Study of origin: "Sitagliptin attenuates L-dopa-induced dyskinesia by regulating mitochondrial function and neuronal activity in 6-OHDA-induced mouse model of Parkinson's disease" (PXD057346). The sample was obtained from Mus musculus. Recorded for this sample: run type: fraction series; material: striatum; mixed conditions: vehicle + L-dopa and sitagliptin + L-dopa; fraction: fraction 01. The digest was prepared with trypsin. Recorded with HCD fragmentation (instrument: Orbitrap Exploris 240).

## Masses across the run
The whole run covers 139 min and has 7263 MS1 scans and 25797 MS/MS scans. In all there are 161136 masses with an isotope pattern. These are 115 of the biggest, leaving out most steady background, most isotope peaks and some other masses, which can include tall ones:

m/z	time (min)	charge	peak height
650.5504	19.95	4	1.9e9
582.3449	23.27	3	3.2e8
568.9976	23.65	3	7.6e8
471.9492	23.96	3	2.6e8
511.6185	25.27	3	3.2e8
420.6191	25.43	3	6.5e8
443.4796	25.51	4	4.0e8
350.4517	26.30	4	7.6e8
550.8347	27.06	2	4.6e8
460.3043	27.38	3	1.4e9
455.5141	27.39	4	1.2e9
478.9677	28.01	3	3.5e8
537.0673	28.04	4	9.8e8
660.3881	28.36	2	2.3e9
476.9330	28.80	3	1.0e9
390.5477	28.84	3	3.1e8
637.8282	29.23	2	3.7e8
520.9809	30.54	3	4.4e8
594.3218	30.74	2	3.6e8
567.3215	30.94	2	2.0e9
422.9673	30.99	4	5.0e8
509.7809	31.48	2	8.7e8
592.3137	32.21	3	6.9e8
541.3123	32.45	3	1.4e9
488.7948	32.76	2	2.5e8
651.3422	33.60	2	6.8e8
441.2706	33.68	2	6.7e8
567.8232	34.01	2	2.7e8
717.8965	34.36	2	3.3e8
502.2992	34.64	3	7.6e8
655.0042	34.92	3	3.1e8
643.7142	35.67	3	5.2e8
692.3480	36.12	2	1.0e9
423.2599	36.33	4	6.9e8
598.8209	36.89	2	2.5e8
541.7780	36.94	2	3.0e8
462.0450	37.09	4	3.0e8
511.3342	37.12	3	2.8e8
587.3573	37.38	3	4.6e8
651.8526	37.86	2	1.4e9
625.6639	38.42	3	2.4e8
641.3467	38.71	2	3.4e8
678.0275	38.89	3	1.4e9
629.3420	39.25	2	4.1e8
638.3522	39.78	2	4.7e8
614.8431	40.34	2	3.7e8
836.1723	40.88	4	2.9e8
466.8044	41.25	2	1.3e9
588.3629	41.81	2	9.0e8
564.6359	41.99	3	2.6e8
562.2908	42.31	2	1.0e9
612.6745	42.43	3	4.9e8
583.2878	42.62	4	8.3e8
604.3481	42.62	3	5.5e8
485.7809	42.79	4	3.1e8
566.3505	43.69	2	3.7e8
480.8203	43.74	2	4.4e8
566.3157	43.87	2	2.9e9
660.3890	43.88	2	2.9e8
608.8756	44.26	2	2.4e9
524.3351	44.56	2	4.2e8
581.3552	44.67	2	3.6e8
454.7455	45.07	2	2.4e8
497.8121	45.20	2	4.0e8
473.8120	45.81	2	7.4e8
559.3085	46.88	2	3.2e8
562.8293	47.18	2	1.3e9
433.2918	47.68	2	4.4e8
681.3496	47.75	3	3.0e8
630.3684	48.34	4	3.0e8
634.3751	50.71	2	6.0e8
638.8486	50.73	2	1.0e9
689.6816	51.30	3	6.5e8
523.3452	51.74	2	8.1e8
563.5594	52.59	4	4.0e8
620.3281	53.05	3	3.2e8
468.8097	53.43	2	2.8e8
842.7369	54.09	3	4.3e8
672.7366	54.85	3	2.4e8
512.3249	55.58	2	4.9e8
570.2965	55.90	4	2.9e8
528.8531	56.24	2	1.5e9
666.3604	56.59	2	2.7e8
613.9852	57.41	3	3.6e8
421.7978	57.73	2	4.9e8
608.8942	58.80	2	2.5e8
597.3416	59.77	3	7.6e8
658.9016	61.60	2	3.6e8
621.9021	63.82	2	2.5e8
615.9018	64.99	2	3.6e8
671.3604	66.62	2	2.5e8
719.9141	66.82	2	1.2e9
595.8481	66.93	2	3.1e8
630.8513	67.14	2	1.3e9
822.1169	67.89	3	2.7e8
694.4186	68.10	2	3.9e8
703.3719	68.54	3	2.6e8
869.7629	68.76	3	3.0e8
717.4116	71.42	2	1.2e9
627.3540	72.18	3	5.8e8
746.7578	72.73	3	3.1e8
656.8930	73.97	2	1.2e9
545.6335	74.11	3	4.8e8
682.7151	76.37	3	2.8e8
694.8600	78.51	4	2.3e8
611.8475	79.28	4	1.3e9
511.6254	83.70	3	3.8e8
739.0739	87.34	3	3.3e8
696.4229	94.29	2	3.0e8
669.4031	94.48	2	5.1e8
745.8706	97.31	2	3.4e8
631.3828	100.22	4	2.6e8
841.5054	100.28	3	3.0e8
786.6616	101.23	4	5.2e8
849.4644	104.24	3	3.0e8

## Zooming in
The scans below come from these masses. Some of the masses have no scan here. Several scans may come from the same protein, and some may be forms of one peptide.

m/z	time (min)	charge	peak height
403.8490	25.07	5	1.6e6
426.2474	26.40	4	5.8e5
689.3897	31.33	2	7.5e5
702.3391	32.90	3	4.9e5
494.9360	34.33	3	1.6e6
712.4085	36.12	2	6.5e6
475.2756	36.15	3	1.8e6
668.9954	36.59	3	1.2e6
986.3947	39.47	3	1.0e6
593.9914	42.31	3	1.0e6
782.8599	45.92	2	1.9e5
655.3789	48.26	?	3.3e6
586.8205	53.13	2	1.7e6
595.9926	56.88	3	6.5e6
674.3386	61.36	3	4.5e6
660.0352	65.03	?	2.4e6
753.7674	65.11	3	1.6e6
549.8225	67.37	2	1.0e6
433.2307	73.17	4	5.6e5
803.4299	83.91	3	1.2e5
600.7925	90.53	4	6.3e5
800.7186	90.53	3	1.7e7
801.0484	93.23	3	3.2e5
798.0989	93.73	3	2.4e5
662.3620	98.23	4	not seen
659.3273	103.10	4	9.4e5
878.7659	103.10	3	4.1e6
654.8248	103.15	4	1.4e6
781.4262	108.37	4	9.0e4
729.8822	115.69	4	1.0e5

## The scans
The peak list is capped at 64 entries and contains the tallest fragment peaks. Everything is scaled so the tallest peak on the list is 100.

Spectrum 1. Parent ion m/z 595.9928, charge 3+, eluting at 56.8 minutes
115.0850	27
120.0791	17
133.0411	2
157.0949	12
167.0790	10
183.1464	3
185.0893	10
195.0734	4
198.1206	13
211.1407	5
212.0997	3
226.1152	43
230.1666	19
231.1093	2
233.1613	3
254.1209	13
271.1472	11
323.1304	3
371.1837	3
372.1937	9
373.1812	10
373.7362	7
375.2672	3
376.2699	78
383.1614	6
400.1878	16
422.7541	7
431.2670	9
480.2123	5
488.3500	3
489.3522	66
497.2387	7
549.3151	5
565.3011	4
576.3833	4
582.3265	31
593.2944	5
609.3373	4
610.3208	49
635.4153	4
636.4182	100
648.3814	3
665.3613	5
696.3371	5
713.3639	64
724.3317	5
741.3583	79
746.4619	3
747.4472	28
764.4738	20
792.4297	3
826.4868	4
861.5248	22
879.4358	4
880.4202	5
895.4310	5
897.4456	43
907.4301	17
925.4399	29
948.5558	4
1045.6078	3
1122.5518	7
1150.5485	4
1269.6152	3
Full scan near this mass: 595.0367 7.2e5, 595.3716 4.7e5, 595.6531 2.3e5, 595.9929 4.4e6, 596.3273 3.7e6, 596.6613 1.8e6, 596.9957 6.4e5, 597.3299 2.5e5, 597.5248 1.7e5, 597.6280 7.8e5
Possible sequences: none found

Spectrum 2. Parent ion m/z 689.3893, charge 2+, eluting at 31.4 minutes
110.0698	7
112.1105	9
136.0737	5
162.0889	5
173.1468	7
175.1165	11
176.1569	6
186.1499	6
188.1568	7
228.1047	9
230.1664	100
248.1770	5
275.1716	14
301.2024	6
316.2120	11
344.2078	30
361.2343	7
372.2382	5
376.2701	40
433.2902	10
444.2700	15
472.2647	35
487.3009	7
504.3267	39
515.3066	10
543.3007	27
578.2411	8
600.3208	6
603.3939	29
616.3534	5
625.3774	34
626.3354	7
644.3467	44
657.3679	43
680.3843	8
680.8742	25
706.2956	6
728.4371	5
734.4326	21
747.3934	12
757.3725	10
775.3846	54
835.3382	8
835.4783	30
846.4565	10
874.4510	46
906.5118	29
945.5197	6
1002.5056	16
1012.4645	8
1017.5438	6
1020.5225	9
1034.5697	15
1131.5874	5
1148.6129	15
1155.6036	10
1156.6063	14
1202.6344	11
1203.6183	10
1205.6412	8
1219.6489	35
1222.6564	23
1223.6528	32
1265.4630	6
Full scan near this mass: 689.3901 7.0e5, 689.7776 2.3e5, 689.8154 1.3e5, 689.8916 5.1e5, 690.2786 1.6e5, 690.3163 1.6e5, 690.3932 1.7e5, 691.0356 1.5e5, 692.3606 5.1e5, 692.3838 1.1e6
Possible sequences:
1) [TMT6plex]-NQATMVQK[TMT6plex] (99%)
Source protein: Diacylglycerol kinase zeta (Dgkz, Q80UP3)
Labelled peaks: y1 376.2701, y2 504.3267, y3 603.3939, y4 734.4326, y5 835.4783, y6 906.5118, y7 1034.5697, b1 344.2078, b2 472.2647, b3 543.3007, b4 644.3467, b5 775.3846, b6 874.4510, b7 1002.5056, y2-NH3 487.3009, y7-NH3 1017.5438, b4-H2O 626.3354, b5-H2O 757.3725, a1 316.2120, a2 444.2700, a3 515.3066, a4 616.3534, a5 747.3934, a6 846.4565, precursor-H2O^2 680.3843, precursor-NH3^2 680.8742, cleaved tag 230.1664

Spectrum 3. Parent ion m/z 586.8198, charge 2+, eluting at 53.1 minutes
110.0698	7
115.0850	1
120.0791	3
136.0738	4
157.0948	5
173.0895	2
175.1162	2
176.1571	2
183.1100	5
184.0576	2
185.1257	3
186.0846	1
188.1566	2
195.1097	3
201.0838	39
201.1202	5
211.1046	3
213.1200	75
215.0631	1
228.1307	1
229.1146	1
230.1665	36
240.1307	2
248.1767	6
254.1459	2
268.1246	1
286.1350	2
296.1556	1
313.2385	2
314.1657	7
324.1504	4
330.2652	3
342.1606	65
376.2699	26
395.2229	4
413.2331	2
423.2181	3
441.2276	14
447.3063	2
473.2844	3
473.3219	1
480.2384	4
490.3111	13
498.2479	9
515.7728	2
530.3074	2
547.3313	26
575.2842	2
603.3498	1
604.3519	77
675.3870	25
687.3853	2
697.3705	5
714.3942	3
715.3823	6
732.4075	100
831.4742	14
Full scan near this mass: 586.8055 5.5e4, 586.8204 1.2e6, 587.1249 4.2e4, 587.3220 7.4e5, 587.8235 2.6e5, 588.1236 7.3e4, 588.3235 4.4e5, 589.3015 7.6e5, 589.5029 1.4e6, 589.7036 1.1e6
Possible sequences: no peptide assigned

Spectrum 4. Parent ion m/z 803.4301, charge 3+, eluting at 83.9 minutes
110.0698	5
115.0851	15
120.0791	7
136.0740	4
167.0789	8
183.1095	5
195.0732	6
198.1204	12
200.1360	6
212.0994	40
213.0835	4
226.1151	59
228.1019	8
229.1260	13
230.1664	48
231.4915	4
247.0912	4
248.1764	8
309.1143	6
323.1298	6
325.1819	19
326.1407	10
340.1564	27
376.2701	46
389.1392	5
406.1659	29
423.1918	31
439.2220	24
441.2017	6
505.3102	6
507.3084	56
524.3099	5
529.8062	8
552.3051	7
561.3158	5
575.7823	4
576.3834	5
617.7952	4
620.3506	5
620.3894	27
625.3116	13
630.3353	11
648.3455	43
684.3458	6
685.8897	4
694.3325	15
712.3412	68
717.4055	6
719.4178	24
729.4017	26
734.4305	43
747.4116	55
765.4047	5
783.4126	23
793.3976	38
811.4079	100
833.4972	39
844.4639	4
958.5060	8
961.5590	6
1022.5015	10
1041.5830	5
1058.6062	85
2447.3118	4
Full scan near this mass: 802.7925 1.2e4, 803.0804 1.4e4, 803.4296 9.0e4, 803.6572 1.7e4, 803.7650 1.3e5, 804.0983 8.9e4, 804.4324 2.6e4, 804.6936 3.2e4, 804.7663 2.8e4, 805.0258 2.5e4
Possible sequences:
1) [TMT6plex]-M[Oxidation]TFSVPNQTVPQVNIMK[TMT6plex] (99%)
Source protein: Inositol polyphosphate 5-phosphatase OCRL (Ocrl, Q6NVF0)
Labelled peaks: y1 376.2701, y2 507.3084, y3 620.3894, y4 734.4305, y5 833.4972, y6 961.5590, y7 1058.6062, y7^2 529.8062, b3 625.3116, b4 712.3412, b5 811.4079, b7 1022.5015, y4-NH3 717.4055, y7-NH3 1041.5830, b3-CH4SO 561.3158, b4-CH4SO 648.3455, b4-H2O 694.3325, b5-CH4SO 747.4116, b5-H2O 793.3976, b6-CH4SO 844.4639, b7-CH4SO 958.5060, a4 684.3458, a5 783.4126, PQ-CO internal 198.1204, PN internal 212.0994, PQ internal 226.1151, VPQ internal 325.1819, PNQ internal 340.1564, VPNQ internal 439.2220, PNQT internal 441.2017, PQVNI internal 552.3051, imm(F) 120.0791, cleaved tag 230.1664

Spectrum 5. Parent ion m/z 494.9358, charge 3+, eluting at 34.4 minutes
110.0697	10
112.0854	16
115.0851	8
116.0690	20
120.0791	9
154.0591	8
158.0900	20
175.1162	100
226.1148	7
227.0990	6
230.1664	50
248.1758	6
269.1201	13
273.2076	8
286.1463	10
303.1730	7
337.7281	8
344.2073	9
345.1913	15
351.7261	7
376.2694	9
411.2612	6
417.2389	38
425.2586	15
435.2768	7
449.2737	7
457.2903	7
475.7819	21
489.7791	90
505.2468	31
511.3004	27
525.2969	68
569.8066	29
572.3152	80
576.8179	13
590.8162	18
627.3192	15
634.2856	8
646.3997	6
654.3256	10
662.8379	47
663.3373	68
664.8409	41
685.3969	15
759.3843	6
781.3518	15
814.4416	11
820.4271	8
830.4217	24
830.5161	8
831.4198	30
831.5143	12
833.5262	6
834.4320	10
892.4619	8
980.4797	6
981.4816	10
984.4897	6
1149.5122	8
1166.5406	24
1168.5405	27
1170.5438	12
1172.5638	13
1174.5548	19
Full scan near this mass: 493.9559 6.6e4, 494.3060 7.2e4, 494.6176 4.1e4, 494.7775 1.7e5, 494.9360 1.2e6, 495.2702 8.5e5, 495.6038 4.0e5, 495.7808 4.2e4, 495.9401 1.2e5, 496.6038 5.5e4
Possible sequences:
1) [TMT6plex]-DK[TMT6plex]FEAMQR (99%)
Source protein: Nexilin (Nexn, A0A0G2JEX1)
Labelled peaks: y1 175.1162, y2 303.1730, y4 505.2468, y5 634.2856, y6 781.3518, y7^2 569.8066, b1 345.1913, b2^2 351.7261, b3^2 425.2586, b4^2 489.7791, b5^2 525.2969, b6^2 590.8162, y1-NH3 158.0900, y2-NH3 286.1463, imm(R-NH3) 112.0854, imm(F) 120.0791, cleaved tag 230.1664

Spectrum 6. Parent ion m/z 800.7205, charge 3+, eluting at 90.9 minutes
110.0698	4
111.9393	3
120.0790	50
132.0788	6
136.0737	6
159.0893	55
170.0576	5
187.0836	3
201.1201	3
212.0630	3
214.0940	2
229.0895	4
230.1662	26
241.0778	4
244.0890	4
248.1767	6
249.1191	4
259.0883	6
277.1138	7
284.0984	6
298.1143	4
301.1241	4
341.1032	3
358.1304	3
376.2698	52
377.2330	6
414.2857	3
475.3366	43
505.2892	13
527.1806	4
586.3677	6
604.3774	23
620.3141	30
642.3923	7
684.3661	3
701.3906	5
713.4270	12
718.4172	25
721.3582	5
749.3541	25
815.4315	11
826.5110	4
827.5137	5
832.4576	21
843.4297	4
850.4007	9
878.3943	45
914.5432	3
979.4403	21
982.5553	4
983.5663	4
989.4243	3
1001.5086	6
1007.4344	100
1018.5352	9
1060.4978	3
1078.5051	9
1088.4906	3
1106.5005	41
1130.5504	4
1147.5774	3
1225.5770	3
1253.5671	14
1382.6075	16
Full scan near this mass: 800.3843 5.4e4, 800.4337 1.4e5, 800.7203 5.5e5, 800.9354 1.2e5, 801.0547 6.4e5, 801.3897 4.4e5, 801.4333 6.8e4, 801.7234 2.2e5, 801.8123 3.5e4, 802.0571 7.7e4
Possible sequences:
1) [TMT6plex]-FQDEEEVFEWNNEVK[TMT6plex] (99%)
Source protein: Alpha-aminoadipic semialdehyde dehydrogenase (Aldh7a1, Q9DBF1)
Labelled peaks: y1 376.2698, y2 475.3366, y3 604.3774, y4 718.4172, y5 832.4576, y6 1018.5352, y7 1147.5774, b1 377.2330, b2 505.2892, b3 620.3141, b4 749.3541, b5 878.3943, b6 1007.4344, b7 1106.5005, b8 1253.5671, b9 1382.6075, y3-H2O 586.3677, y4-NH3 701.3906, y5-NH3 815.4315, y6-NH3 1001.5086, y7-NH3 1130.5504, b6-H2O 989.4243, b7-H2O 1088.4906, a4 721.3582, a5 850.4007, a6 979.4403, a7 1078.5051, a8 1225.5770, NN internal 229.0895, EE-H2O internal 241.0778, QD internal 244.0890, FE-CO internal 249.1191, EE internal 259.0883, FE internal 277.1138, WN internal 301.1241, NNE internal 358.1304, imm(F) 120.0790, imm(W) 159.0893, cleaved tag 230.1662

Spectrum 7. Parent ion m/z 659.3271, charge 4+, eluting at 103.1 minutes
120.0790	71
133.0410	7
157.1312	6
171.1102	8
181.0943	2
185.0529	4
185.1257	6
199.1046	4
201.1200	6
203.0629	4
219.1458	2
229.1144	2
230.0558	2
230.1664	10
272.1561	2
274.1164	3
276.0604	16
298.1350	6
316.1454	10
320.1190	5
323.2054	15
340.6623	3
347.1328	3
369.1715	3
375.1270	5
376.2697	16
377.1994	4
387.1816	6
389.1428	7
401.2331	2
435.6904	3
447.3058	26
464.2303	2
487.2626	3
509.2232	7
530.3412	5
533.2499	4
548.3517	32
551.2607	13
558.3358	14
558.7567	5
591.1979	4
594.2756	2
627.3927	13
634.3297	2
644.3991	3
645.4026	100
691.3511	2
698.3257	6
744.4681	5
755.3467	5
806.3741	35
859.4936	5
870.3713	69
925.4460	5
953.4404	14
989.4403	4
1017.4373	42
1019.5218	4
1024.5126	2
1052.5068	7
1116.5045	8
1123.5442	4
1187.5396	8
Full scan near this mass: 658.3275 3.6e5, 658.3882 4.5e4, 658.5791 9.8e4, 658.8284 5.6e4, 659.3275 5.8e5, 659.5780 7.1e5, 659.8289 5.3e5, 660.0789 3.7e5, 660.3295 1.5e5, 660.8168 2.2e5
Possible sequences:
1) [TMT6plex]-M[Oxidation]SSFGDFVALSDIC[Carbamidomethyl]DVPTAK[TMT6plex] (99%)
Source protein: Bifunctional purine biosynthesis protein ATIC (Atic, Q9CWJ9)
Labelled peaks: y1 376.2697, y2 447.3058, y3 548.3517, y4 645.4026, y4^2 323.2054, y5 744.4681, y6 859.4936, y7 1019.5218, b1 377.1994, b2 464.2303, b3 551.2607, b4 698.3257, b5 755.3467, b6 870.3713, b7 1017.4373, b8 1116.5045, b9 1187.5396, y3-H2O 530.3412, y4-H2O 627.3927, b3-CH4SO 487.2626, b3-H2O 533.2499, b4-CH4SO 634.3297, b5-CH4SO 691.3511, b6-CH4SO 806.3741, b7-CH4SO 953.4404, b8-CH4SO 1052.5068, b9-CH4SO 1123.5442, a7 989.4403, AL-CO internal 157.1312, VA internal 171.1102, PT-H2O internal 181.0943, SD-H2O internal 185.0529, AL internal 185.1257, PT internal 199.1046, LS internal 201.1200, SD internal 203.0629, DI internal 229.1144, ALS internal 272.1561, IC[Carbamidomethyl] internal 274.1164, C[Carbamidomethyl]D internal 276.0604, LSD-H2O internal 298.1350, LSD internal 316.1454, FGD internal 320.1190, C[Carbamidomethyl]DV internal 375.1270, ALSD internal 387.1816, DIC[Carbamidomethyl] internal 389.1428, imm(F) 120.0790, imm(C(cam)) 133.0410, cleaved tag 230.1664

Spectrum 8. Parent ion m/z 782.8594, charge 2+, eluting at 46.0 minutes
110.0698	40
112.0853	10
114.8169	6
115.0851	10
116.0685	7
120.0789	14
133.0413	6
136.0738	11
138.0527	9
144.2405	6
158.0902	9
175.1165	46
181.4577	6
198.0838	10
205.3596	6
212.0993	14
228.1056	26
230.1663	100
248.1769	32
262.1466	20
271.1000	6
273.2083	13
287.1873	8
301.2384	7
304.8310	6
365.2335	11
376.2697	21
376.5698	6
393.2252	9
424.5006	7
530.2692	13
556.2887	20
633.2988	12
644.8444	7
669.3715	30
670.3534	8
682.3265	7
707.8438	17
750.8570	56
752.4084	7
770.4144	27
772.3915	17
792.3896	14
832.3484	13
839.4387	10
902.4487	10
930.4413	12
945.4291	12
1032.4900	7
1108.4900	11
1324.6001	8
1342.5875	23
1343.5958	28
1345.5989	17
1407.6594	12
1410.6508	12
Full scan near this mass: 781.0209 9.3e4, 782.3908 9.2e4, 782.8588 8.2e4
Possible sequences:
1) [TMT6plex]-YYLTC[Carbamidomethyl]PM[Oxidation]ESR (99%)
Source protein: Semaphorin-7A (Sema7a, Q9QUR8)
Labelled peaks: y1 175.1165, y2 262.1466, b1 393.2252, b2 556.2887, b3 669.3715, b4 770.4144, b5 930.4413, y1-NH3 158.0902, y7-CH4SO 832.3484, y8-CH4SO 945.4291, y9-CH4SO 1108.4900, b4-H2O 752.4084, a1 365.2335, a5 902.4487, precursor-CH4SO^2 750.8570, imm(R-NH3) 112.0853, imm(C(cam)) 133.0413, imm(Y) 136.0738, cleaved tag 230.1663

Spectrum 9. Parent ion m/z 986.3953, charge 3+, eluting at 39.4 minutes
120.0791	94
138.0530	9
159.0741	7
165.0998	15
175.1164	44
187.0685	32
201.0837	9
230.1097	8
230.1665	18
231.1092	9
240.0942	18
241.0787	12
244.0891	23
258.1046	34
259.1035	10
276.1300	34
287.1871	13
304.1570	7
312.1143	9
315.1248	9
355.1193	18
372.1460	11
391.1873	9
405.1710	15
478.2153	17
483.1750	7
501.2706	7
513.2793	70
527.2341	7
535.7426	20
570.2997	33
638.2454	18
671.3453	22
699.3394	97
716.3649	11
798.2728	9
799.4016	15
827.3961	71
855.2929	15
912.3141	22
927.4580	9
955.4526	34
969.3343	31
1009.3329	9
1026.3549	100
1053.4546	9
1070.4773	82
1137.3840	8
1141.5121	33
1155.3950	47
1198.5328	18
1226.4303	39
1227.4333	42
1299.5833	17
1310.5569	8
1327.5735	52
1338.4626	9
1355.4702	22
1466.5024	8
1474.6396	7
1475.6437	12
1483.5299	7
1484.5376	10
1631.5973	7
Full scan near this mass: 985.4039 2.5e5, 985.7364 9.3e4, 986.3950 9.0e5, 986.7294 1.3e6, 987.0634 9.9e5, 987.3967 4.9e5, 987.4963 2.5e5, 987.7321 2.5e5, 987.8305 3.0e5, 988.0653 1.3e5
Possible sequences:
1) [TMT6plex]-GPEGEQQDAGEFQEAEGGGGC[Carbamidomethyl]C[Carbamidomethyl]SSER (99%)
Source protein: Potassium voltage-gated channel subfamily A member 6 (Kcna6, Q61923)
Labelled peaks: y1 175.1164, y2 304.1570, y3 391.1873, y4 478.2153, y5 638.2454, y6 798.2728, y7 855.2929, y8 912.3141, y9 969.3343, y10 1026.3549, y11 1155.3950, y12 1226.4303, y13 1355.4702, y14 1483.5299, b1 287.1871, b3 513.2793, b4 570.2997, b5 699.3394, b6 827.3961, b7 955.4526, b8 1070.4773, b9 1141.5121, b10 1198.5328, b11 1327.5735, b12 1474.6396, y10-NH3 1009.3329, y11-H2O 1137.3840, y14-NH3 1466.5024, b8-NH3 1053.4546, b11-NH3 1310.5569, a5 671.3453, a6 799.4016, a7 927.4580, a11 1299.5833, EG-CO internal 159.0741, EG internal 187.0685, EA internal 201.0837, EQ-CO internal 230.1097, EQ-H2O internal 240.0942, QD internal 244.0891, EQ internal 258.1046, FQ internal 276.1300, GEQ internal 315.1248, QQD internal 372.1460, EFQ internal 405.1710, imm(F) 120.0791, cleaved tag 230.1665, y12 isotope 1227.4333, b12 isotope 1475.6437, y14 isotope 1484.5376

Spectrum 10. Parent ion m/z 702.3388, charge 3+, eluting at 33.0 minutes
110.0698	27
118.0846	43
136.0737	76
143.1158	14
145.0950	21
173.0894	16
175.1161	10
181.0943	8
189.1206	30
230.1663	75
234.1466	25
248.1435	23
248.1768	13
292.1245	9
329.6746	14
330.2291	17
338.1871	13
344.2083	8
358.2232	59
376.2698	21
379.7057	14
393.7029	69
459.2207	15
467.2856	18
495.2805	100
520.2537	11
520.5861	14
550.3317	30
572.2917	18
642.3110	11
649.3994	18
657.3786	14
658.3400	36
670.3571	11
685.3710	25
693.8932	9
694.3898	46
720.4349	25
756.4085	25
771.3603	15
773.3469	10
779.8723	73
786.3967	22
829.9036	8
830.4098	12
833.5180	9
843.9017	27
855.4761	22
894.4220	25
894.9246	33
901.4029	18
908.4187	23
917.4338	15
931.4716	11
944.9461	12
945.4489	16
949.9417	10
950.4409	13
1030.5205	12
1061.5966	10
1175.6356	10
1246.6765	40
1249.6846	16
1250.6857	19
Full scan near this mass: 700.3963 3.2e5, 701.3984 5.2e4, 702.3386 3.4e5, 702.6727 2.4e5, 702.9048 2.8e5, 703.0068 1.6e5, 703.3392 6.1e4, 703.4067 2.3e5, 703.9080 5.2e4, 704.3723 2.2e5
Possible sequences:
1) [TMT6plex]-QHYQMIQREDQETAV (99%)
Source protein: Diacylglycerol kinase zeta (Dgkz, Q80UP3)
Labelled peaks: y1 118.0846, y2 189.1206, b1 358.2232, b2 495.2805, b2^2 248.1435, b3 658.3400, b3^2 329.6746, b4 786.3967, b4^2 393.7029, b5 917.4338, b5^2 459.2207, b6 1030.5205, b10^2 779.8723, b11^2 843.9017, b12^2 908.4187, b10-NH3^2 771.3603, b13-H2O^2 949.9417, a1 330.2291, a2 467.2856, TA-CO internal 145.0950, TA internal 173.0894, YQ internal 292.1245, imm(H) 110.0698, imm(Y) 136.0737, cleaved tag 230.1663, b13-H2O^2 isotope 950.4409

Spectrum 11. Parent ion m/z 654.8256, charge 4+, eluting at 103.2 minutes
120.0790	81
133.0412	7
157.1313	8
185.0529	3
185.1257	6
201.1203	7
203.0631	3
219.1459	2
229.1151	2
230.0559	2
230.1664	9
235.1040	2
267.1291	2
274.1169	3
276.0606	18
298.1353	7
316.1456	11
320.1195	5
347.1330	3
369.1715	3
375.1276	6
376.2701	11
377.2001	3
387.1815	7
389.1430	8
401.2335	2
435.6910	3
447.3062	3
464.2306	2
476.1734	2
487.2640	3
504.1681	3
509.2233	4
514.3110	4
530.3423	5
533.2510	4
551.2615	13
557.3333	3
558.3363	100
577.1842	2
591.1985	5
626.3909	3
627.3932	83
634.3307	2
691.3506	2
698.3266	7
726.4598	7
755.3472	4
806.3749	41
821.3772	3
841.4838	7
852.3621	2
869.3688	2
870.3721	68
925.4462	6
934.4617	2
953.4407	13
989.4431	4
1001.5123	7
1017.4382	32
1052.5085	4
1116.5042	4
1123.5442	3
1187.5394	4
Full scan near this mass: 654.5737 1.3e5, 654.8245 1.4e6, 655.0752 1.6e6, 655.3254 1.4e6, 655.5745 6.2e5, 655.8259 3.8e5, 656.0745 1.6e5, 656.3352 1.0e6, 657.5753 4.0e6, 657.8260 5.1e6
Against scan 7, the neutral mass is about 18.01 Da lighter. Recurring here: that scan's b4, b5, b6, b7, b8, b9, y1 and y2. Moved by the same mass: that scan's y3 to 530.3423, y4 to 627.3932, y5 to 726.4598, y6 to 841.4838, y7 to 1001.5123.
Possible sequences:
1) [TMT6plex]-M[Oxidation]SSFGDFVALSDIC[Carbamidomethyl]DVPT[Dehydrated]AK[TMT6plex] (90%)
Source protein: Bifunctional purine biosynthesis protein ATIC (Atic, Q9CWJ9)
Labelled peaks: y1 376.2701, y2 447.3062, y3 530.3423, y4 627.3932, y5 726.4598, y6 841.4838, y7 1001.5123, b1 377.2001, b2 464.2306, b3 551.2615, b4 698.3266, b5 755.3472, b6 870.3721, b7 1017.4382, b8 1116.5042, b9 1187.5394, b3-CH4SO 487.2640, b3-H2O 533.2510, b4-CH4SO 634.3307, b5-CH4SO 691.3506, b6-CH4SO 806.3749, b6-H2O 852.3621, b7-CH4SO 953.4407, b8-CH4SO 1052.5085, b9-CH4SO 1123.5442, a7 989.4431, AL-CO internal 157.1313, SD-H2O internal 185.0529, AL internal 185.1257, LS internal 201.1203, SD internal 203.0631, DI internal 229.1151, SF internal 235.1040, IC[Carbamidomethyl] internal 274.1169, C[Carbamidomethyl]D internal 276.0606, LSD-H2O internal 298.1353, LSD internal 316.1456, FGD internal 320.1195, C[Carbamidomethyl]DV internal 375.1276, ALSD internal 387.1815, DIC[Carbamidomethyl] internal 389.1430, SDIC[Carbamidomethyl] internal 476.1734, DIC[Carbamidomethyl]D internal 504.1681, imm(F) 120.0790, imm(C(cam)) 133.0412, cleaved tag 230.1664

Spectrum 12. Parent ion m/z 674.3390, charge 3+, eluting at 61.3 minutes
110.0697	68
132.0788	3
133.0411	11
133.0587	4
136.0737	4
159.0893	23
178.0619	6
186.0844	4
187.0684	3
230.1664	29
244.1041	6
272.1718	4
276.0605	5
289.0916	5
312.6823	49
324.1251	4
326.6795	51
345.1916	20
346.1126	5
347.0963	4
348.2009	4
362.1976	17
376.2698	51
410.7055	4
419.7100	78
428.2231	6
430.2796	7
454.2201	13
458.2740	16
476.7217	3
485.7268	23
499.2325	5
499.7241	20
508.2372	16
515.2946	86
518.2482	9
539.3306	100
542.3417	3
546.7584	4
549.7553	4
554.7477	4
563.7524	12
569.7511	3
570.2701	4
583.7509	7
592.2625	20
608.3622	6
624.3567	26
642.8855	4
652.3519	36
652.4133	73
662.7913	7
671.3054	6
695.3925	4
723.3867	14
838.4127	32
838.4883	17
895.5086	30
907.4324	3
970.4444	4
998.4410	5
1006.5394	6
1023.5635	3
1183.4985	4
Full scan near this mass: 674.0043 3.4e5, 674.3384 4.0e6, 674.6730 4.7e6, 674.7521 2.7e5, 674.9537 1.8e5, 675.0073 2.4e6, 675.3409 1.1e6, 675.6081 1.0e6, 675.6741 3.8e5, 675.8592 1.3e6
Possible sequences:
1) [TMT6plex]-DLGHADC[Carbamidomethyl]QGWLYK[TMT6plex] (99%)
Source protein: Interactor protein for cytohesin exchange factors 1 (Ipcef1, Q5DU31)
Labelled peaks: y1 376.2698, y2 539.3306, y3 652.4133, y4 838.4883, y5 895.5086, y6 1023.5635, b1 345.1916, b2 458.2740, b3 515.2946, b4 652.3519, b4^2 326.6795, b5 723.3867, b5^2 362.1976, b6 838.4127, b6^2 419.7100, b7 998.4410, b7^2 499.7241, b8^2 563.7524, b9^2 592.2625, y6-NH3 1006.5394, b6-H2O^2 410.7055, b8-H2O^2 554.7477, b9-NH3^2 583.7509, a2 430.2796, a4 624.3567, a5 695.3925, a7 970.4444, QG internal 186.0844, AD internal 187.0684, GW internal 244.1041, DC[Carbamidomethyl] internal 276.0605, C[Carbamidomethyl]Q internal 289.0916, HAD internal 324.1251, C[Carbamidomethyl]QG internal 346.1126, ADC[Carbamidomethyl] internal 347.0963, imm(H) 110.0697, imm(C(cam)) 133.0411, imm(Y) 136.0737, imm(W) 159.0893, cleaved tag 230.1664

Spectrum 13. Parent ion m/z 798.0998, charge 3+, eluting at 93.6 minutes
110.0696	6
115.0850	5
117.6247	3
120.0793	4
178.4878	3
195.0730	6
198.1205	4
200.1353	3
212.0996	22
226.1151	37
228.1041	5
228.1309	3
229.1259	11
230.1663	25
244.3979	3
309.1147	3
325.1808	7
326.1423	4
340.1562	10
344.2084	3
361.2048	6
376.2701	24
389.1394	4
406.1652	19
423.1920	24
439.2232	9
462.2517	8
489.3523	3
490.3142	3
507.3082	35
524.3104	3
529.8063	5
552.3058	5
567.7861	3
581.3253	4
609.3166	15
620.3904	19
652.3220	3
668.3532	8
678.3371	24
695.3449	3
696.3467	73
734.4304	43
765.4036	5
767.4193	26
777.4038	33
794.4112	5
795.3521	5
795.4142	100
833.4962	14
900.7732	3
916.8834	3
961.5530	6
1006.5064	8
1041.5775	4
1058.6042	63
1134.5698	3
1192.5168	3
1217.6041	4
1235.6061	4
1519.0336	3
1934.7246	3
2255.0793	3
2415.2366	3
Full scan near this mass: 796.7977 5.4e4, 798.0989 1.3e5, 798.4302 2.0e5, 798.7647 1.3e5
Relative to scan 4, this peptide measures about 15.99 Da lighter. The peaks in common include scan 4's y1, y2, y3, y4, y5, y6, y7 and y7^2. Shifted by that mass: scan 4's b3 to 609.3166, b4 to 696.3467, b5 to 795.4142, b7 to 1006.5064.
Possible sequences:
1) [TMT6plex]-MTFSVPNQTVPQVNIMK[TMT6plex] (99%)
Source protein: Inositol polyphosphate 5-phosphatase OCRL (Ocrl, Q6NVF0)
Labelled peaks: y1 376.2701, y2 507.3082, y3 620.3904, y4 734.4304, y5 833.4962, y6 961.5530, y7 1058.6042, y7^2 529.8063, b1 361.2048, b2 462.2517, b3 609.3166, b4 696.3467, b5 795.4142, b7 1006.5064, b8 1134.5698, b9 1235.6061, y7-NH3 1041.5775, b4-H2O 678.3371, b5-H2O 777.4038, b9-H2O 1217.6041, a3 581.3253, a4 668.3532, a5 767.4193, PQ-CO internal 198.1205, QV-CO internal 200.1353, PN internal 212.0996, PQ internal 226.1151, QV internal 228.1309, VPQ internal 325.1808, PNQ internal 340.1562, VPNQ internal 439.2232, PQVNI internal 552.3058, imm(F) 120.0793, cleaved tag 230.1663

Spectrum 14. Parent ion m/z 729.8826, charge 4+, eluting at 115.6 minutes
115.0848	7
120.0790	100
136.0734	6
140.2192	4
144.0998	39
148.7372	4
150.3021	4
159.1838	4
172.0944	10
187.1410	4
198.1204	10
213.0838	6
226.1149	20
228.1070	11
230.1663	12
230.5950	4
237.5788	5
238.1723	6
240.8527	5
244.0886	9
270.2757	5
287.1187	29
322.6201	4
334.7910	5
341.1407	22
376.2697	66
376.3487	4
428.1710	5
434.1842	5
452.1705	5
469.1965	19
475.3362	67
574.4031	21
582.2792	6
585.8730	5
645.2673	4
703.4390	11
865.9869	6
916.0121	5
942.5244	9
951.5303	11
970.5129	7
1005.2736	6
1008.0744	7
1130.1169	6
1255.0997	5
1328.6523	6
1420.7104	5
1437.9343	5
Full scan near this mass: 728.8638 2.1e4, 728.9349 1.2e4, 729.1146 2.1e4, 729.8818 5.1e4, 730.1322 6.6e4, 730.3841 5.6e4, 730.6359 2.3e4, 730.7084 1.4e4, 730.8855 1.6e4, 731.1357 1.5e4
Possible sequences: no reliable match

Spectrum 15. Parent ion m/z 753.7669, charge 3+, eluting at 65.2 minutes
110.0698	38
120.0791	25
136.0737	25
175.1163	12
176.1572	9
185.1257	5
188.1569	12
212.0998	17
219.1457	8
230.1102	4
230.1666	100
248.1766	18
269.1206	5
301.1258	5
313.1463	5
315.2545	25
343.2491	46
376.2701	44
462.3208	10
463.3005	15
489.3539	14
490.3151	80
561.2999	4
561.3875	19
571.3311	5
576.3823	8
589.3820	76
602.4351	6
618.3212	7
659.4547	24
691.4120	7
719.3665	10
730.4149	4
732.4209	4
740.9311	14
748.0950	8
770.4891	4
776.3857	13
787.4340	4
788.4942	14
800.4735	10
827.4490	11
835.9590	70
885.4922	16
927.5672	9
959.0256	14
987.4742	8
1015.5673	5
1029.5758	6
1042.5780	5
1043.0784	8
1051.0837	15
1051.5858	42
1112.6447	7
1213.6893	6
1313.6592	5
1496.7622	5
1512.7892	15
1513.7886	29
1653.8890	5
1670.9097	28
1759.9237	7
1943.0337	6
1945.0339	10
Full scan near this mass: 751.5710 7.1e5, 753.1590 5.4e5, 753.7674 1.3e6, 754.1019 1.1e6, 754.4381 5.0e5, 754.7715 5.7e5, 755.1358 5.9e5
Possible sequences:
1) [TMT6plex]-LFVPNTQTGQREGLIK[TMT6plex] (99%)
Source protein: Inositol polyphosphate 5-phosphatase OCRL (Ocrl, Q6NVF0)
Labelled peaks: y1 376.2701, y2 489.3539, y3 602.4351, y4 659.4547, y5 788.4942, y11^2 730.4149, y12^2 787.4340, y13 1670.9097, y13^2 835.9590, y14^2 885.4922, y15^2 959.0256, b1 343.2491, b2 490.3151, b3 589.3820, b5 800.4735, b7 1029.5758, y5-H2O 770.4891, y6-NH3 927.5672, y8-NH3 1112.6447, y9-NH3 1213.6893, y13-NH3 1653.8890, y13-NH3^2 827.4490, a1 315.2545, a2 462.3208, a3 561.3875, precursor-NH3^3 748.0950, PN internal 212.0998, TQ internal 230.1102, PNT internal 313.1463, imm(F) 120.0791, cleaved tag 230.1666

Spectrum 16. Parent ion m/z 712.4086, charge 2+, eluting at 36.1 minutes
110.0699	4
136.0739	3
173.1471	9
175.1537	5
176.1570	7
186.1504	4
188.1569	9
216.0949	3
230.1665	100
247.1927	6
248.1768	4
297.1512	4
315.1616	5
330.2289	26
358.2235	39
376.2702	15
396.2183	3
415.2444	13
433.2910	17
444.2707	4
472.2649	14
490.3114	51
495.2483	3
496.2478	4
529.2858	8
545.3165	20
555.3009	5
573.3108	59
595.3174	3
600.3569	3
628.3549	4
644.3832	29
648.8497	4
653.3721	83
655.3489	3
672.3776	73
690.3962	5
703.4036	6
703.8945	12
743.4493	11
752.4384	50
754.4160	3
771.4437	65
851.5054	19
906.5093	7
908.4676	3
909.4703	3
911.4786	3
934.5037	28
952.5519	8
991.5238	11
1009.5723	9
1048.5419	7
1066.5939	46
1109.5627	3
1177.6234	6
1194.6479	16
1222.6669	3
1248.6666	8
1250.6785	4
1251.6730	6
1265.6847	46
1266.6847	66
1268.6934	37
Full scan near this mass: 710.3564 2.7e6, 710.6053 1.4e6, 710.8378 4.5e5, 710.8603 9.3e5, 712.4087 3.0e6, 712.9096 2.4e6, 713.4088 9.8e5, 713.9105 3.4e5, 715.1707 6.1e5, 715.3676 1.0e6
Possible sequences:
1) [TMT6plex]-QGGTVVYGGK[TMT6plex] (99%)
Source protein: Alpha-aminoadipic semialdehyde dehydrogenase (Aldh7a1, Q9DBF1)
Labelled peaks: y1 376.2702, y2 433.2910, y3 490.3114, y4 653.3721, y5 752.4384, y6 851.5054, y7 952.5519, y8 1009.5723, y9 1066.5939, b1 358.2235, b2 415.2444, b3 472.2649, b4 573.3108, b5 672.3776, b6 771.4437, b7 934.5037, b8 991.5238, b9 1048.5419, b4-H2O 555.3009, b5-NH3 655.3489, b6-NH3 754.4160, a1 330.2289, a3 444.2707, a4 545.3165, a5 644.3832, a6 743.4493, a7 906.5093, precursor-H2O^2 703.4036, precursor-NH3^2 703.8945, GGT internal 216.0949, GGTV internal 315.1616, imm(Y) 136.0739, cleaved tag 230.1665

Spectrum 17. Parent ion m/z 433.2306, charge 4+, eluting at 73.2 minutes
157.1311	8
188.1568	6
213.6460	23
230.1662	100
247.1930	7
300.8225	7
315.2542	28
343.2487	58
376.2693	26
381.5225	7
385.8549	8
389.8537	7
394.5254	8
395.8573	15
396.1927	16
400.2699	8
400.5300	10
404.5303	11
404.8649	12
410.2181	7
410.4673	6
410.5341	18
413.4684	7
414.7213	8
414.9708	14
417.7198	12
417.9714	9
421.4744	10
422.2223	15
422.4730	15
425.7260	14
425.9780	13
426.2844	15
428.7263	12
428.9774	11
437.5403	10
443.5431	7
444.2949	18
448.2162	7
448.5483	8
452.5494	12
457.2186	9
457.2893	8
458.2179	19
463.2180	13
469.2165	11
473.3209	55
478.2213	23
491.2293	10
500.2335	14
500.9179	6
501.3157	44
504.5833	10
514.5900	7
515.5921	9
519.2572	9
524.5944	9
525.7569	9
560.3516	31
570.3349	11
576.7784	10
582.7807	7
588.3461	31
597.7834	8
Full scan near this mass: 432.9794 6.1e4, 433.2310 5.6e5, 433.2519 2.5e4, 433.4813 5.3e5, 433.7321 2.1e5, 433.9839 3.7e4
Possible sequences: unknown

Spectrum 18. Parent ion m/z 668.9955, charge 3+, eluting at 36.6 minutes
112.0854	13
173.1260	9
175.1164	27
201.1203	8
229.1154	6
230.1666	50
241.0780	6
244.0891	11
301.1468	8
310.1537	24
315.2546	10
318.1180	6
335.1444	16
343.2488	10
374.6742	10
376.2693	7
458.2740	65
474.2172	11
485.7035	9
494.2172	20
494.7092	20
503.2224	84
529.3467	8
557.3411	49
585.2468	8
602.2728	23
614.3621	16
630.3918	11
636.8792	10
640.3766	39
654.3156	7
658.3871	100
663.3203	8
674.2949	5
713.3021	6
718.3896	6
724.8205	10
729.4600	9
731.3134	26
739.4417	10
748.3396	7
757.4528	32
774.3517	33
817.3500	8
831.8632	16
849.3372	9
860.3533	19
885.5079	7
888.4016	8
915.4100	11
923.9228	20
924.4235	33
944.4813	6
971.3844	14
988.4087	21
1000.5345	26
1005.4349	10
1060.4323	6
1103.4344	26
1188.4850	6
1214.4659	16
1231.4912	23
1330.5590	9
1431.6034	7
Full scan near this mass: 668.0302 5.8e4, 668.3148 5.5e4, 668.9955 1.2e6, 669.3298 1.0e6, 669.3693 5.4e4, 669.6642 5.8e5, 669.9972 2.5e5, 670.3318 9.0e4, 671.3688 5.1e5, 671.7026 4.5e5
Possible sequences:
1) [TMT6plex]-LDVTVQDQEEQRC[Carbamidomethyl]R (99%)
Source protein: Ethanolamine kinase 1 (Etnk1, Q9D4V0)
Labelled peaks: y1 175.1164, y2 335.1444, y4^2 310.1537, y5 748.3396, y5^2 374.6742, y7 1005.4349, y7^2 503.2224, y10^2 674.2949, y11^2 724.8205, y12^2 774.3517, y13^2 831.8632, b1 343.2488, b2 458.2740, b3 557.3411, b4 658.3871, b5 757.4528, b6 885.5079, b7 1000.5345, y2-NH3 318.1180, y3-NH3 474.2172, y4-NH3 602.2728, y5-NH3 731.3134, y6-NH3 860.3533, y7-NH3 988.4087, y7-H2O^2 494.2172, y7-NH3^2 494.7092, y8-NH3 1103.4344, y9-NH3 1231.4912, y10-NH3 1330.5590, y11-NH3 1431.6034, b4-H2O 640.3766, b5-H2O 739.4417, a1 315.2546, a3 529.3467, a4 630.3918, a5 729.4600, precursor-NH3^3 663.3203, VT-CO internal 173.1260, VT internal 201.1203, QD internal 244.0891, imm(R-NH3) 112.0854, cleaved tag 230.1666

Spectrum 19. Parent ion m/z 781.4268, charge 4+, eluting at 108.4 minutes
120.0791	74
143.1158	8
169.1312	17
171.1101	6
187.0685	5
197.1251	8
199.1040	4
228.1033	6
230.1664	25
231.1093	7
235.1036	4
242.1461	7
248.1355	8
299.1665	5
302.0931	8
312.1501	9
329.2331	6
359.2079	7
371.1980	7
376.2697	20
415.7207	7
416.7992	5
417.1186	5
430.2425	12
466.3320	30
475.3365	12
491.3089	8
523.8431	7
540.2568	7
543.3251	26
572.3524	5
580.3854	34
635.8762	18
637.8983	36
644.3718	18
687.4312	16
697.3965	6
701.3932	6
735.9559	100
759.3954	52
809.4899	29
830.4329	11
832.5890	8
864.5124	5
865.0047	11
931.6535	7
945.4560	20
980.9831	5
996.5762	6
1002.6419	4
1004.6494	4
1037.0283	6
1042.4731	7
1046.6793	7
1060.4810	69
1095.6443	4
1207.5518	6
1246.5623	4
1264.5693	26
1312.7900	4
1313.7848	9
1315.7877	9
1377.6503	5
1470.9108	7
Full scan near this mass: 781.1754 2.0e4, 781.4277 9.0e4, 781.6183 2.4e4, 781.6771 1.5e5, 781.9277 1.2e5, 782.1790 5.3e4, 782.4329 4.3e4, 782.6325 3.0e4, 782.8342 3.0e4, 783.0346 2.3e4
Possible sequences:
1) [TMT6plex]-EALTDADDFGLQFPVDLDVK[TMT6plex]VK[TMT6plex] (99%)
Source protein: Phospholipid scramblase 3 (Plscr3, Q9JIZ9)
Labelled peaks: y1 376.2697, y2 475.3365, y3 832.5890, y3^2 416.7992, y4 931.6535, y4^2 466.3320, y5 1046.6793, y5^2 523.8431, y6^2 580.3854, y7^2 637.8983, y8^2 687.4312, y9 1470.9108, y9^2 735.9559, y10^2 809.4899, b1 359.2079, b2 430.2425, b3 543.3251, b4 644.3718, b5 759.3954, b6 830.4329, b7 945.4560, b8 1060.4810, b9 1207.5518, b10 1264.5693, b11 1377.6503, y11-H2O^2 864.5124, y11-NH3^2 865.0047, b8-H2O 1042.4731, b10-H2O 1246.5623, GL-CO internal 143.1158, PV-CO internal 169.1312, GL internal 171.1101, DA internal 187.0685, PV internal 197.1251, LQ internal 242.1461, GLQ internal 299.1665, DAD internal 302.0931, PVD internal 312.1501, DADD internal 417.1186, PVDLD internal 540.2568, DVK[TMT6plex] internal 572.3524, imm(F) 120.0791, cleaved tag 230.1664

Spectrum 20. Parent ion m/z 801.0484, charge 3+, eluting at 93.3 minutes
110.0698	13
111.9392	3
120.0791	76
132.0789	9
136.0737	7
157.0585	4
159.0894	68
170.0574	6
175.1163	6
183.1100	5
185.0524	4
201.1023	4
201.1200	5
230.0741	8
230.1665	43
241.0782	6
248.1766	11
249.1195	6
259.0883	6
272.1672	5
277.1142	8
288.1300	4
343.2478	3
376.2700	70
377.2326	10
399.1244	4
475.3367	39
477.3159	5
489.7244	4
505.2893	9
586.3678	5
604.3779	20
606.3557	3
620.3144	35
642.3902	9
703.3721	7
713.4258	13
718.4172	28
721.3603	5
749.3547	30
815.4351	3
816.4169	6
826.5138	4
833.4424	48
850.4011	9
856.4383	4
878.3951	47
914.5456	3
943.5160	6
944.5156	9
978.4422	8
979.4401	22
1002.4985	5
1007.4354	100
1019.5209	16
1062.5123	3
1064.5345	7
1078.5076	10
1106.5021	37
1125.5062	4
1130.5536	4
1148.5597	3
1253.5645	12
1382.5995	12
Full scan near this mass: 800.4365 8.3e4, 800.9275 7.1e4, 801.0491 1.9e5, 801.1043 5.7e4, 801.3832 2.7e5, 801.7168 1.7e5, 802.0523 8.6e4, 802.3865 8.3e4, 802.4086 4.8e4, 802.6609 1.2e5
Relative to scan 6, the neutral mass is about 0.98 Da heavier. Shared peaks include that scan's b6, b7, b8, b9, y1, y2, y3 and y4. Moved by the same mass: that scan's y5 to 833.4424, y6 to 1019.5209, y7 to 1148.5597.
Possible sequences:
1) [TMT6plex]-FQDEEEVFEWN[Deamidated]NEVK[TMT6plex] (95%)
Source protein: Alpha-aminoadipic semialdehyde dehydrogenase (Aldh7a1, Q9DBF1)
Labelled peaks: y1 376.2700, y2 475.3367, y3 604.3779, y4 718.4172, y5 833.4424, y6 1019.5209, y7 1148.5597, b1 377.2326, b2 505.2893, b3 620.3144, b4 749.3547, b5 878.3951, b6 1007.4354, b7 1106.5021, b8 1253.5645, b9 1382.5995, y3-H2O 586.3678, y5-H2O 815.4351, y5-NH3 816.4169, y6-NH3 1002.4985, y7-H2O 1130.5536, a4 721.3603, a5 850.4011, a6 979.4401, a7 1078.5076, N[Deamidated]N internal 230.0741, EE-H2O internal 241.0782, FE-CO internal 249.1195, EE internal 259.0883, FE internal 277.1142, imm(F) 120.0791, imm(W) 159.0894, cleaved tag 230.1665

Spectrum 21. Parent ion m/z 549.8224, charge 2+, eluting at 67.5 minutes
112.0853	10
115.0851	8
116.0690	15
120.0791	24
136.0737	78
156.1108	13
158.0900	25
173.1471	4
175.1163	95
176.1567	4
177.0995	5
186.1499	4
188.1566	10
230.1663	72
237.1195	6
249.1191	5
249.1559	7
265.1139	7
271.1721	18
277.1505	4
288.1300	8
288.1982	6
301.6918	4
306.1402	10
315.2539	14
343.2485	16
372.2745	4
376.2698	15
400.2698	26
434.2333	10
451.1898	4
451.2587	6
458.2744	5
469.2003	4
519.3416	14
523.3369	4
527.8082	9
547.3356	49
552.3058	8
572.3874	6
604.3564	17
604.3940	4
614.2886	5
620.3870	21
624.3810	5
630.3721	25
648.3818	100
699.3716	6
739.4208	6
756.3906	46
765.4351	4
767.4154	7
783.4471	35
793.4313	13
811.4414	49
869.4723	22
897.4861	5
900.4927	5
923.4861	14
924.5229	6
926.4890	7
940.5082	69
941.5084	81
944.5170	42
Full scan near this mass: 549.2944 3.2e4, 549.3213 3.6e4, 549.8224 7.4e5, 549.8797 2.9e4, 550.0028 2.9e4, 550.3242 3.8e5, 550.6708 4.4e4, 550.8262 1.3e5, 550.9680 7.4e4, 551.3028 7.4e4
Possible sequences:
1) [TMT6plex]-LGFTYLR (99%)
Source protein: Phospholipid-transporting ATPase IH (Atp11a, P98197)
Labelled peaks: y1 175.1163, y2 288.1982, y3 451.2587, y4 552.3058, y5 699.3716, y6 756.3906, b1 343.2485, b2 400.2698, b3 547.3356, b4 648.3818, b5 811.4414, b6 924.5229, y1-NH3 158.0900, y2-NH3 271.1721, y3-NH3 434.2333, b4-H2O 630.3721, b5-H2O 793.4313, a1 315.2539, a2 372.2745, a3 519.3416, a4 620.3870, a5 783.4471, TY-CO internal 237.1195, FT internal 249.1191, YL-CO internal 249.1559, TY internal 265.1139, YL internal 277.1505, GFT-H2O internal 288.1300, GFT internal 306.1402, GFTY internal 469.2003, imm(R-NH3) 112.0853, imm(F) 120.0791, imm(Y) 136.0737, cleaved tag 230.1663

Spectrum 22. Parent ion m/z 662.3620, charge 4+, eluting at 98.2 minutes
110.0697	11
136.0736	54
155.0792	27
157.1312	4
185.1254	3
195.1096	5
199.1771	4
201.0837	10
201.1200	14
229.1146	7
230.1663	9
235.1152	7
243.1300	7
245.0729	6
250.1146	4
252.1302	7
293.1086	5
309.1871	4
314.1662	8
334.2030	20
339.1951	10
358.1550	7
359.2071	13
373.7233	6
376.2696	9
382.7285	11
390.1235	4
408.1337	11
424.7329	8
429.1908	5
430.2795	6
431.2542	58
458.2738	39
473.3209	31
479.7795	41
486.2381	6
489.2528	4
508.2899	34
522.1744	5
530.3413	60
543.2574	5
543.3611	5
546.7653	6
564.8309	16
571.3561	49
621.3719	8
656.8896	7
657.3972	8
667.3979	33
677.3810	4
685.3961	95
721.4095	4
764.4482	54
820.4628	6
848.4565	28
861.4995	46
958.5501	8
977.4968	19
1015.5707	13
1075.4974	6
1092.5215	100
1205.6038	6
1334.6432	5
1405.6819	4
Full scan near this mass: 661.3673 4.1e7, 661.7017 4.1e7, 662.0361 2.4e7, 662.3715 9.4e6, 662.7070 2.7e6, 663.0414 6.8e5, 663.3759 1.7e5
Possible sequences:
1) [TMT6plex]-EVINYEDIEALIGPPPHGPK[TMT6plex] (99%)
Source protein: Mitochondrial inner membrane m-AAA protease component paraplegin (Spg7, Q3ULF4)
Labelled peaks: y1 376.2696, y2 473.3209, y3 530.3413, y4 667.3979, y4^2 334.2030, y5 764.4482, y5^2 382.7285, y6 861.4995, y6^2 431.2542, y7 958.5501, y7^2 479.7795, y8 1015.5707, y8^2 508.2899, y8^3 339.1951, y9^2 564.8309, y10^2 621.3719, y11^2 656.8896, y12^2 721.4095, b1 359.2071, b2 458.2738, b3 571.3561, b4 685.3961, b5 848.4565, b6 977.4968, b7 1092.5215, b8 1205.6038, b9 1334.6432, b10 1405.6819, b7-NH3 1075.4974, a2 430.2795, a3 543.3611, a5 820.4628, GP internal 155.0792, AL-CO internal 157.1312, AL internal 185.1254, PP internal 195.1096, EA internal 201.0837, DI-CO internal 201.1200, DI internal 229.1146, PH internal 235.1152, IE internal 243.1300, ED internal 245.0729, GPP internal 252.1302, YE internal 293.1086, IEA internal 314.1662, EDI internal 358.1550, YED-H2O internal 390.1235, YED internal 408.1337, DIEA internal 429.1908, PPPHG internal 486.2381, NYED internal 522.1744, imm(H) 110.0697, imm(Y) 136.0736, cleaved tag 230.1663, y11^2 isotope 657.3972

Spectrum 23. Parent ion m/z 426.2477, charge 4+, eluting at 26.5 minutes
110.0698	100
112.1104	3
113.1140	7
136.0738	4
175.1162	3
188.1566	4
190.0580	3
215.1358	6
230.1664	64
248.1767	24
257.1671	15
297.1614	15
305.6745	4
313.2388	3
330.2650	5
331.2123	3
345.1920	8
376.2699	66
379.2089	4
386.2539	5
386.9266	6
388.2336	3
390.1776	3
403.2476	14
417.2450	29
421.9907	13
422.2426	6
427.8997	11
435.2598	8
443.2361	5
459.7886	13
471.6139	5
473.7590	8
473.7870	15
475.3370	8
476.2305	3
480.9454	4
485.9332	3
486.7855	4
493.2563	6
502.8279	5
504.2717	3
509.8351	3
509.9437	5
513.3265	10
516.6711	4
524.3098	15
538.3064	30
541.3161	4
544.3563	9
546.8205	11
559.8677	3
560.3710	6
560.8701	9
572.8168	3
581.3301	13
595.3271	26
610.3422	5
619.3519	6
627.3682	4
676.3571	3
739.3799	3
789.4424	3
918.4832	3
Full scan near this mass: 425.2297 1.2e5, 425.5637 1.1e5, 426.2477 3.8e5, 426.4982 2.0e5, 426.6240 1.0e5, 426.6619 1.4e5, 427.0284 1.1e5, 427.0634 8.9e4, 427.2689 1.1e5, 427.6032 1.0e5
Possible sequences:
1) [TMT6plex]-DMK[TMT6plex]LENHK[TMT6plex] (99%)
Source protein: Protein DOP1A (Dop1a, Q8BL99)
Labelled peaks: y1 376.2699, y2 513.3265, y2^2 257.1671, y3 627.3682, b1 345.1920, b2 476.2305, b3^2 417.2450, b4^2 473.7870, b5^2 538.3064, b6^2 595.3271, y3-NH3 610.3422, y3-NH3^2 305.6745, y4-NH3 739.3799, precursor-NH3^4 421.9907, imm(H) 110.0698, cleaved tag 230.1664, precursor-NH3^4 isotope 422.2426

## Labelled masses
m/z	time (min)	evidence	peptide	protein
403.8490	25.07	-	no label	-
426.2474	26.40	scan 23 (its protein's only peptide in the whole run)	[TMT6plex]-DMK[TMT6plex]LENHK[TMT6plex]	Dop1a (rests on one peptide)
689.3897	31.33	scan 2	[TMT6plex]-NQATMVQK[TMT6plex]	Dgkz
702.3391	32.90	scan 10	[TMT6plex]-QHYQMIQREDQETAV	Dgkz
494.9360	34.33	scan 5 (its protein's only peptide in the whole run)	[TMT6plex]-DK[TMT6plex]FEAMQR	Nexn (rests on one peptide)
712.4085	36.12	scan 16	[TMT6plex]-QGGTVVYGGK[TMT6plex]	Aldh7a1
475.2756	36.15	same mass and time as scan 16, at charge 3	[TMT6plex]-QGGTVVYGGK[TMT6plex]	Aldh7a1
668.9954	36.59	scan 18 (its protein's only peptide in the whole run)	[TMT6plex]-LDVTVQDQEEQRC[Carbamidomethyl]R	Etnk1 (rests on one peptide)
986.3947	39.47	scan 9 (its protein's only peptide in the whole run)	[TMT6plex]-GPEGEQQDAGEFQEAEGGGGC[Carbamidomethyl]C[Carbamidomethyl]SSER	Kcna6 (rests on one peptide)
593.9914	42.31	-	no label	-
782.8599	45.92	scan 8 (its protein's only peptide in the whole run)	[TMT6plex]-YYLTC[Carbamidomethyl]PM[Oxidation]ESR	Sema7a (rests on one peptide)
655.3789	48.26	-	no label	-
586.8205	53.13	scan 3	no label	-
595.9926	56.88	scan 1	no label	-
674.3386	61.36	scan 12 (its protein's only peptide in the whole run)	[TMT6plex]-DLGHADC[Carbamidomethyl]QGWLYK[TMT6plex]	Ipcef1 (rests on one peptide)
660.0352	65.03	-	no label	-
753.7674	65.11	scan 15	[TMT6plex]-LFVPNTQTGQREGLIK[TMT6plex]	Ocrl
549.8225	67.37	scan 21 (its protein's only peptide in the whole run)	[TMT6plex]-LGFTYLR	Atp11a (rests on one peptide)
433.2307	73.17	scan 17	no label	-
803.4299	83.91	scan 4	[TMT6plex]-M[Oxidation]TFSVPNQTVPQVNIMK[TMT6plex]	Ocrl
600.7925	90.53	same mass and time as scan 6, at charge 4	[TMT6plex]-FQDEEEVFEWNNEVK[TMT6plex]	Aldh7a1
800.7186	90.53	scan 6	[TMT6plex]-FQDEEEVFEWNNEVK[TMT6plex]	Aldh7a1
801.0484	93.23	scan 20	[TMT6plex]-FQDEEEVFEWN[Deamidated]NEVK[TMT6plex]	Aldh7a1
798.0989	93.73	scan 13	[TMT6plex]-MTFSVPNQTVPQVNIMK[TMT6plex]	Ocrl
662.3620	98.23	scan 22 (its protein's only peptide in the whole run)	[TMT6plex]-EVINYEDIEALIGPPPHGPK[TMT6plex]	Spg7 (rests on one peptide)
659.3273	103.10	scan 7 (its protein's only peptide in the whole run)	[TMT6plex]-M[Oxidation]SSFGDFVALSDIC[Carbamidomethyl]DVPTAK[TMT6plex]	Atic (rests on one peptide)
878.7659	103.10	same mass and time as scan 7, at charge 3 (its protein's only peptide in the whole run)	[TMT6plex]-M[Oxidation]SSFGDFVALSDIC[Carbamidomethyl]DVPTAK[TMT6plex]	Atic (rests on one peptide)
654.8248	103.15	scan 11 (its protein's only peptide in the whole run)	[TMT6plex]-M[Oxidation]SSFGDFVALSDIC[Carbamidomethyl]DVPT[Dehydrated]AK[TMT6plex]	Atic (rests on one peptide)
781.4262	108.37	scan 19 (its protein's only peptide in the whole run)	[TMT6plex]-EALTDADDFGLQFPVDLDVK[TMT6plex]VK[TMT6plex]	Plscr3 (rests on one peptide)
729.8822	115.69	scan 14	no label	-

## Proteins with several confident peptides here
- Scans 2 and 10: 2 peptides of Diacylglycerol kinase zeta (Dgkz, Q80UP3). These scans cover residues 618-625 and 915-929 of its 929 residues.
- Scans 4, 13 and 15: 2 peptides of Inositol polyphosphate 5-phosphatase OCRL (Ocrl, Q6NVF0). These scans cover residues 208-223 and 396-412 of its 900 residues.
- Scans 6, 16 and 20: 2 peptides of Alpha-aminoadipic semialdehyde dehydrogenase (Aldh7a1, Q9DBF1). These scans cover residues 391-400 and 438-452 of its 539 residues.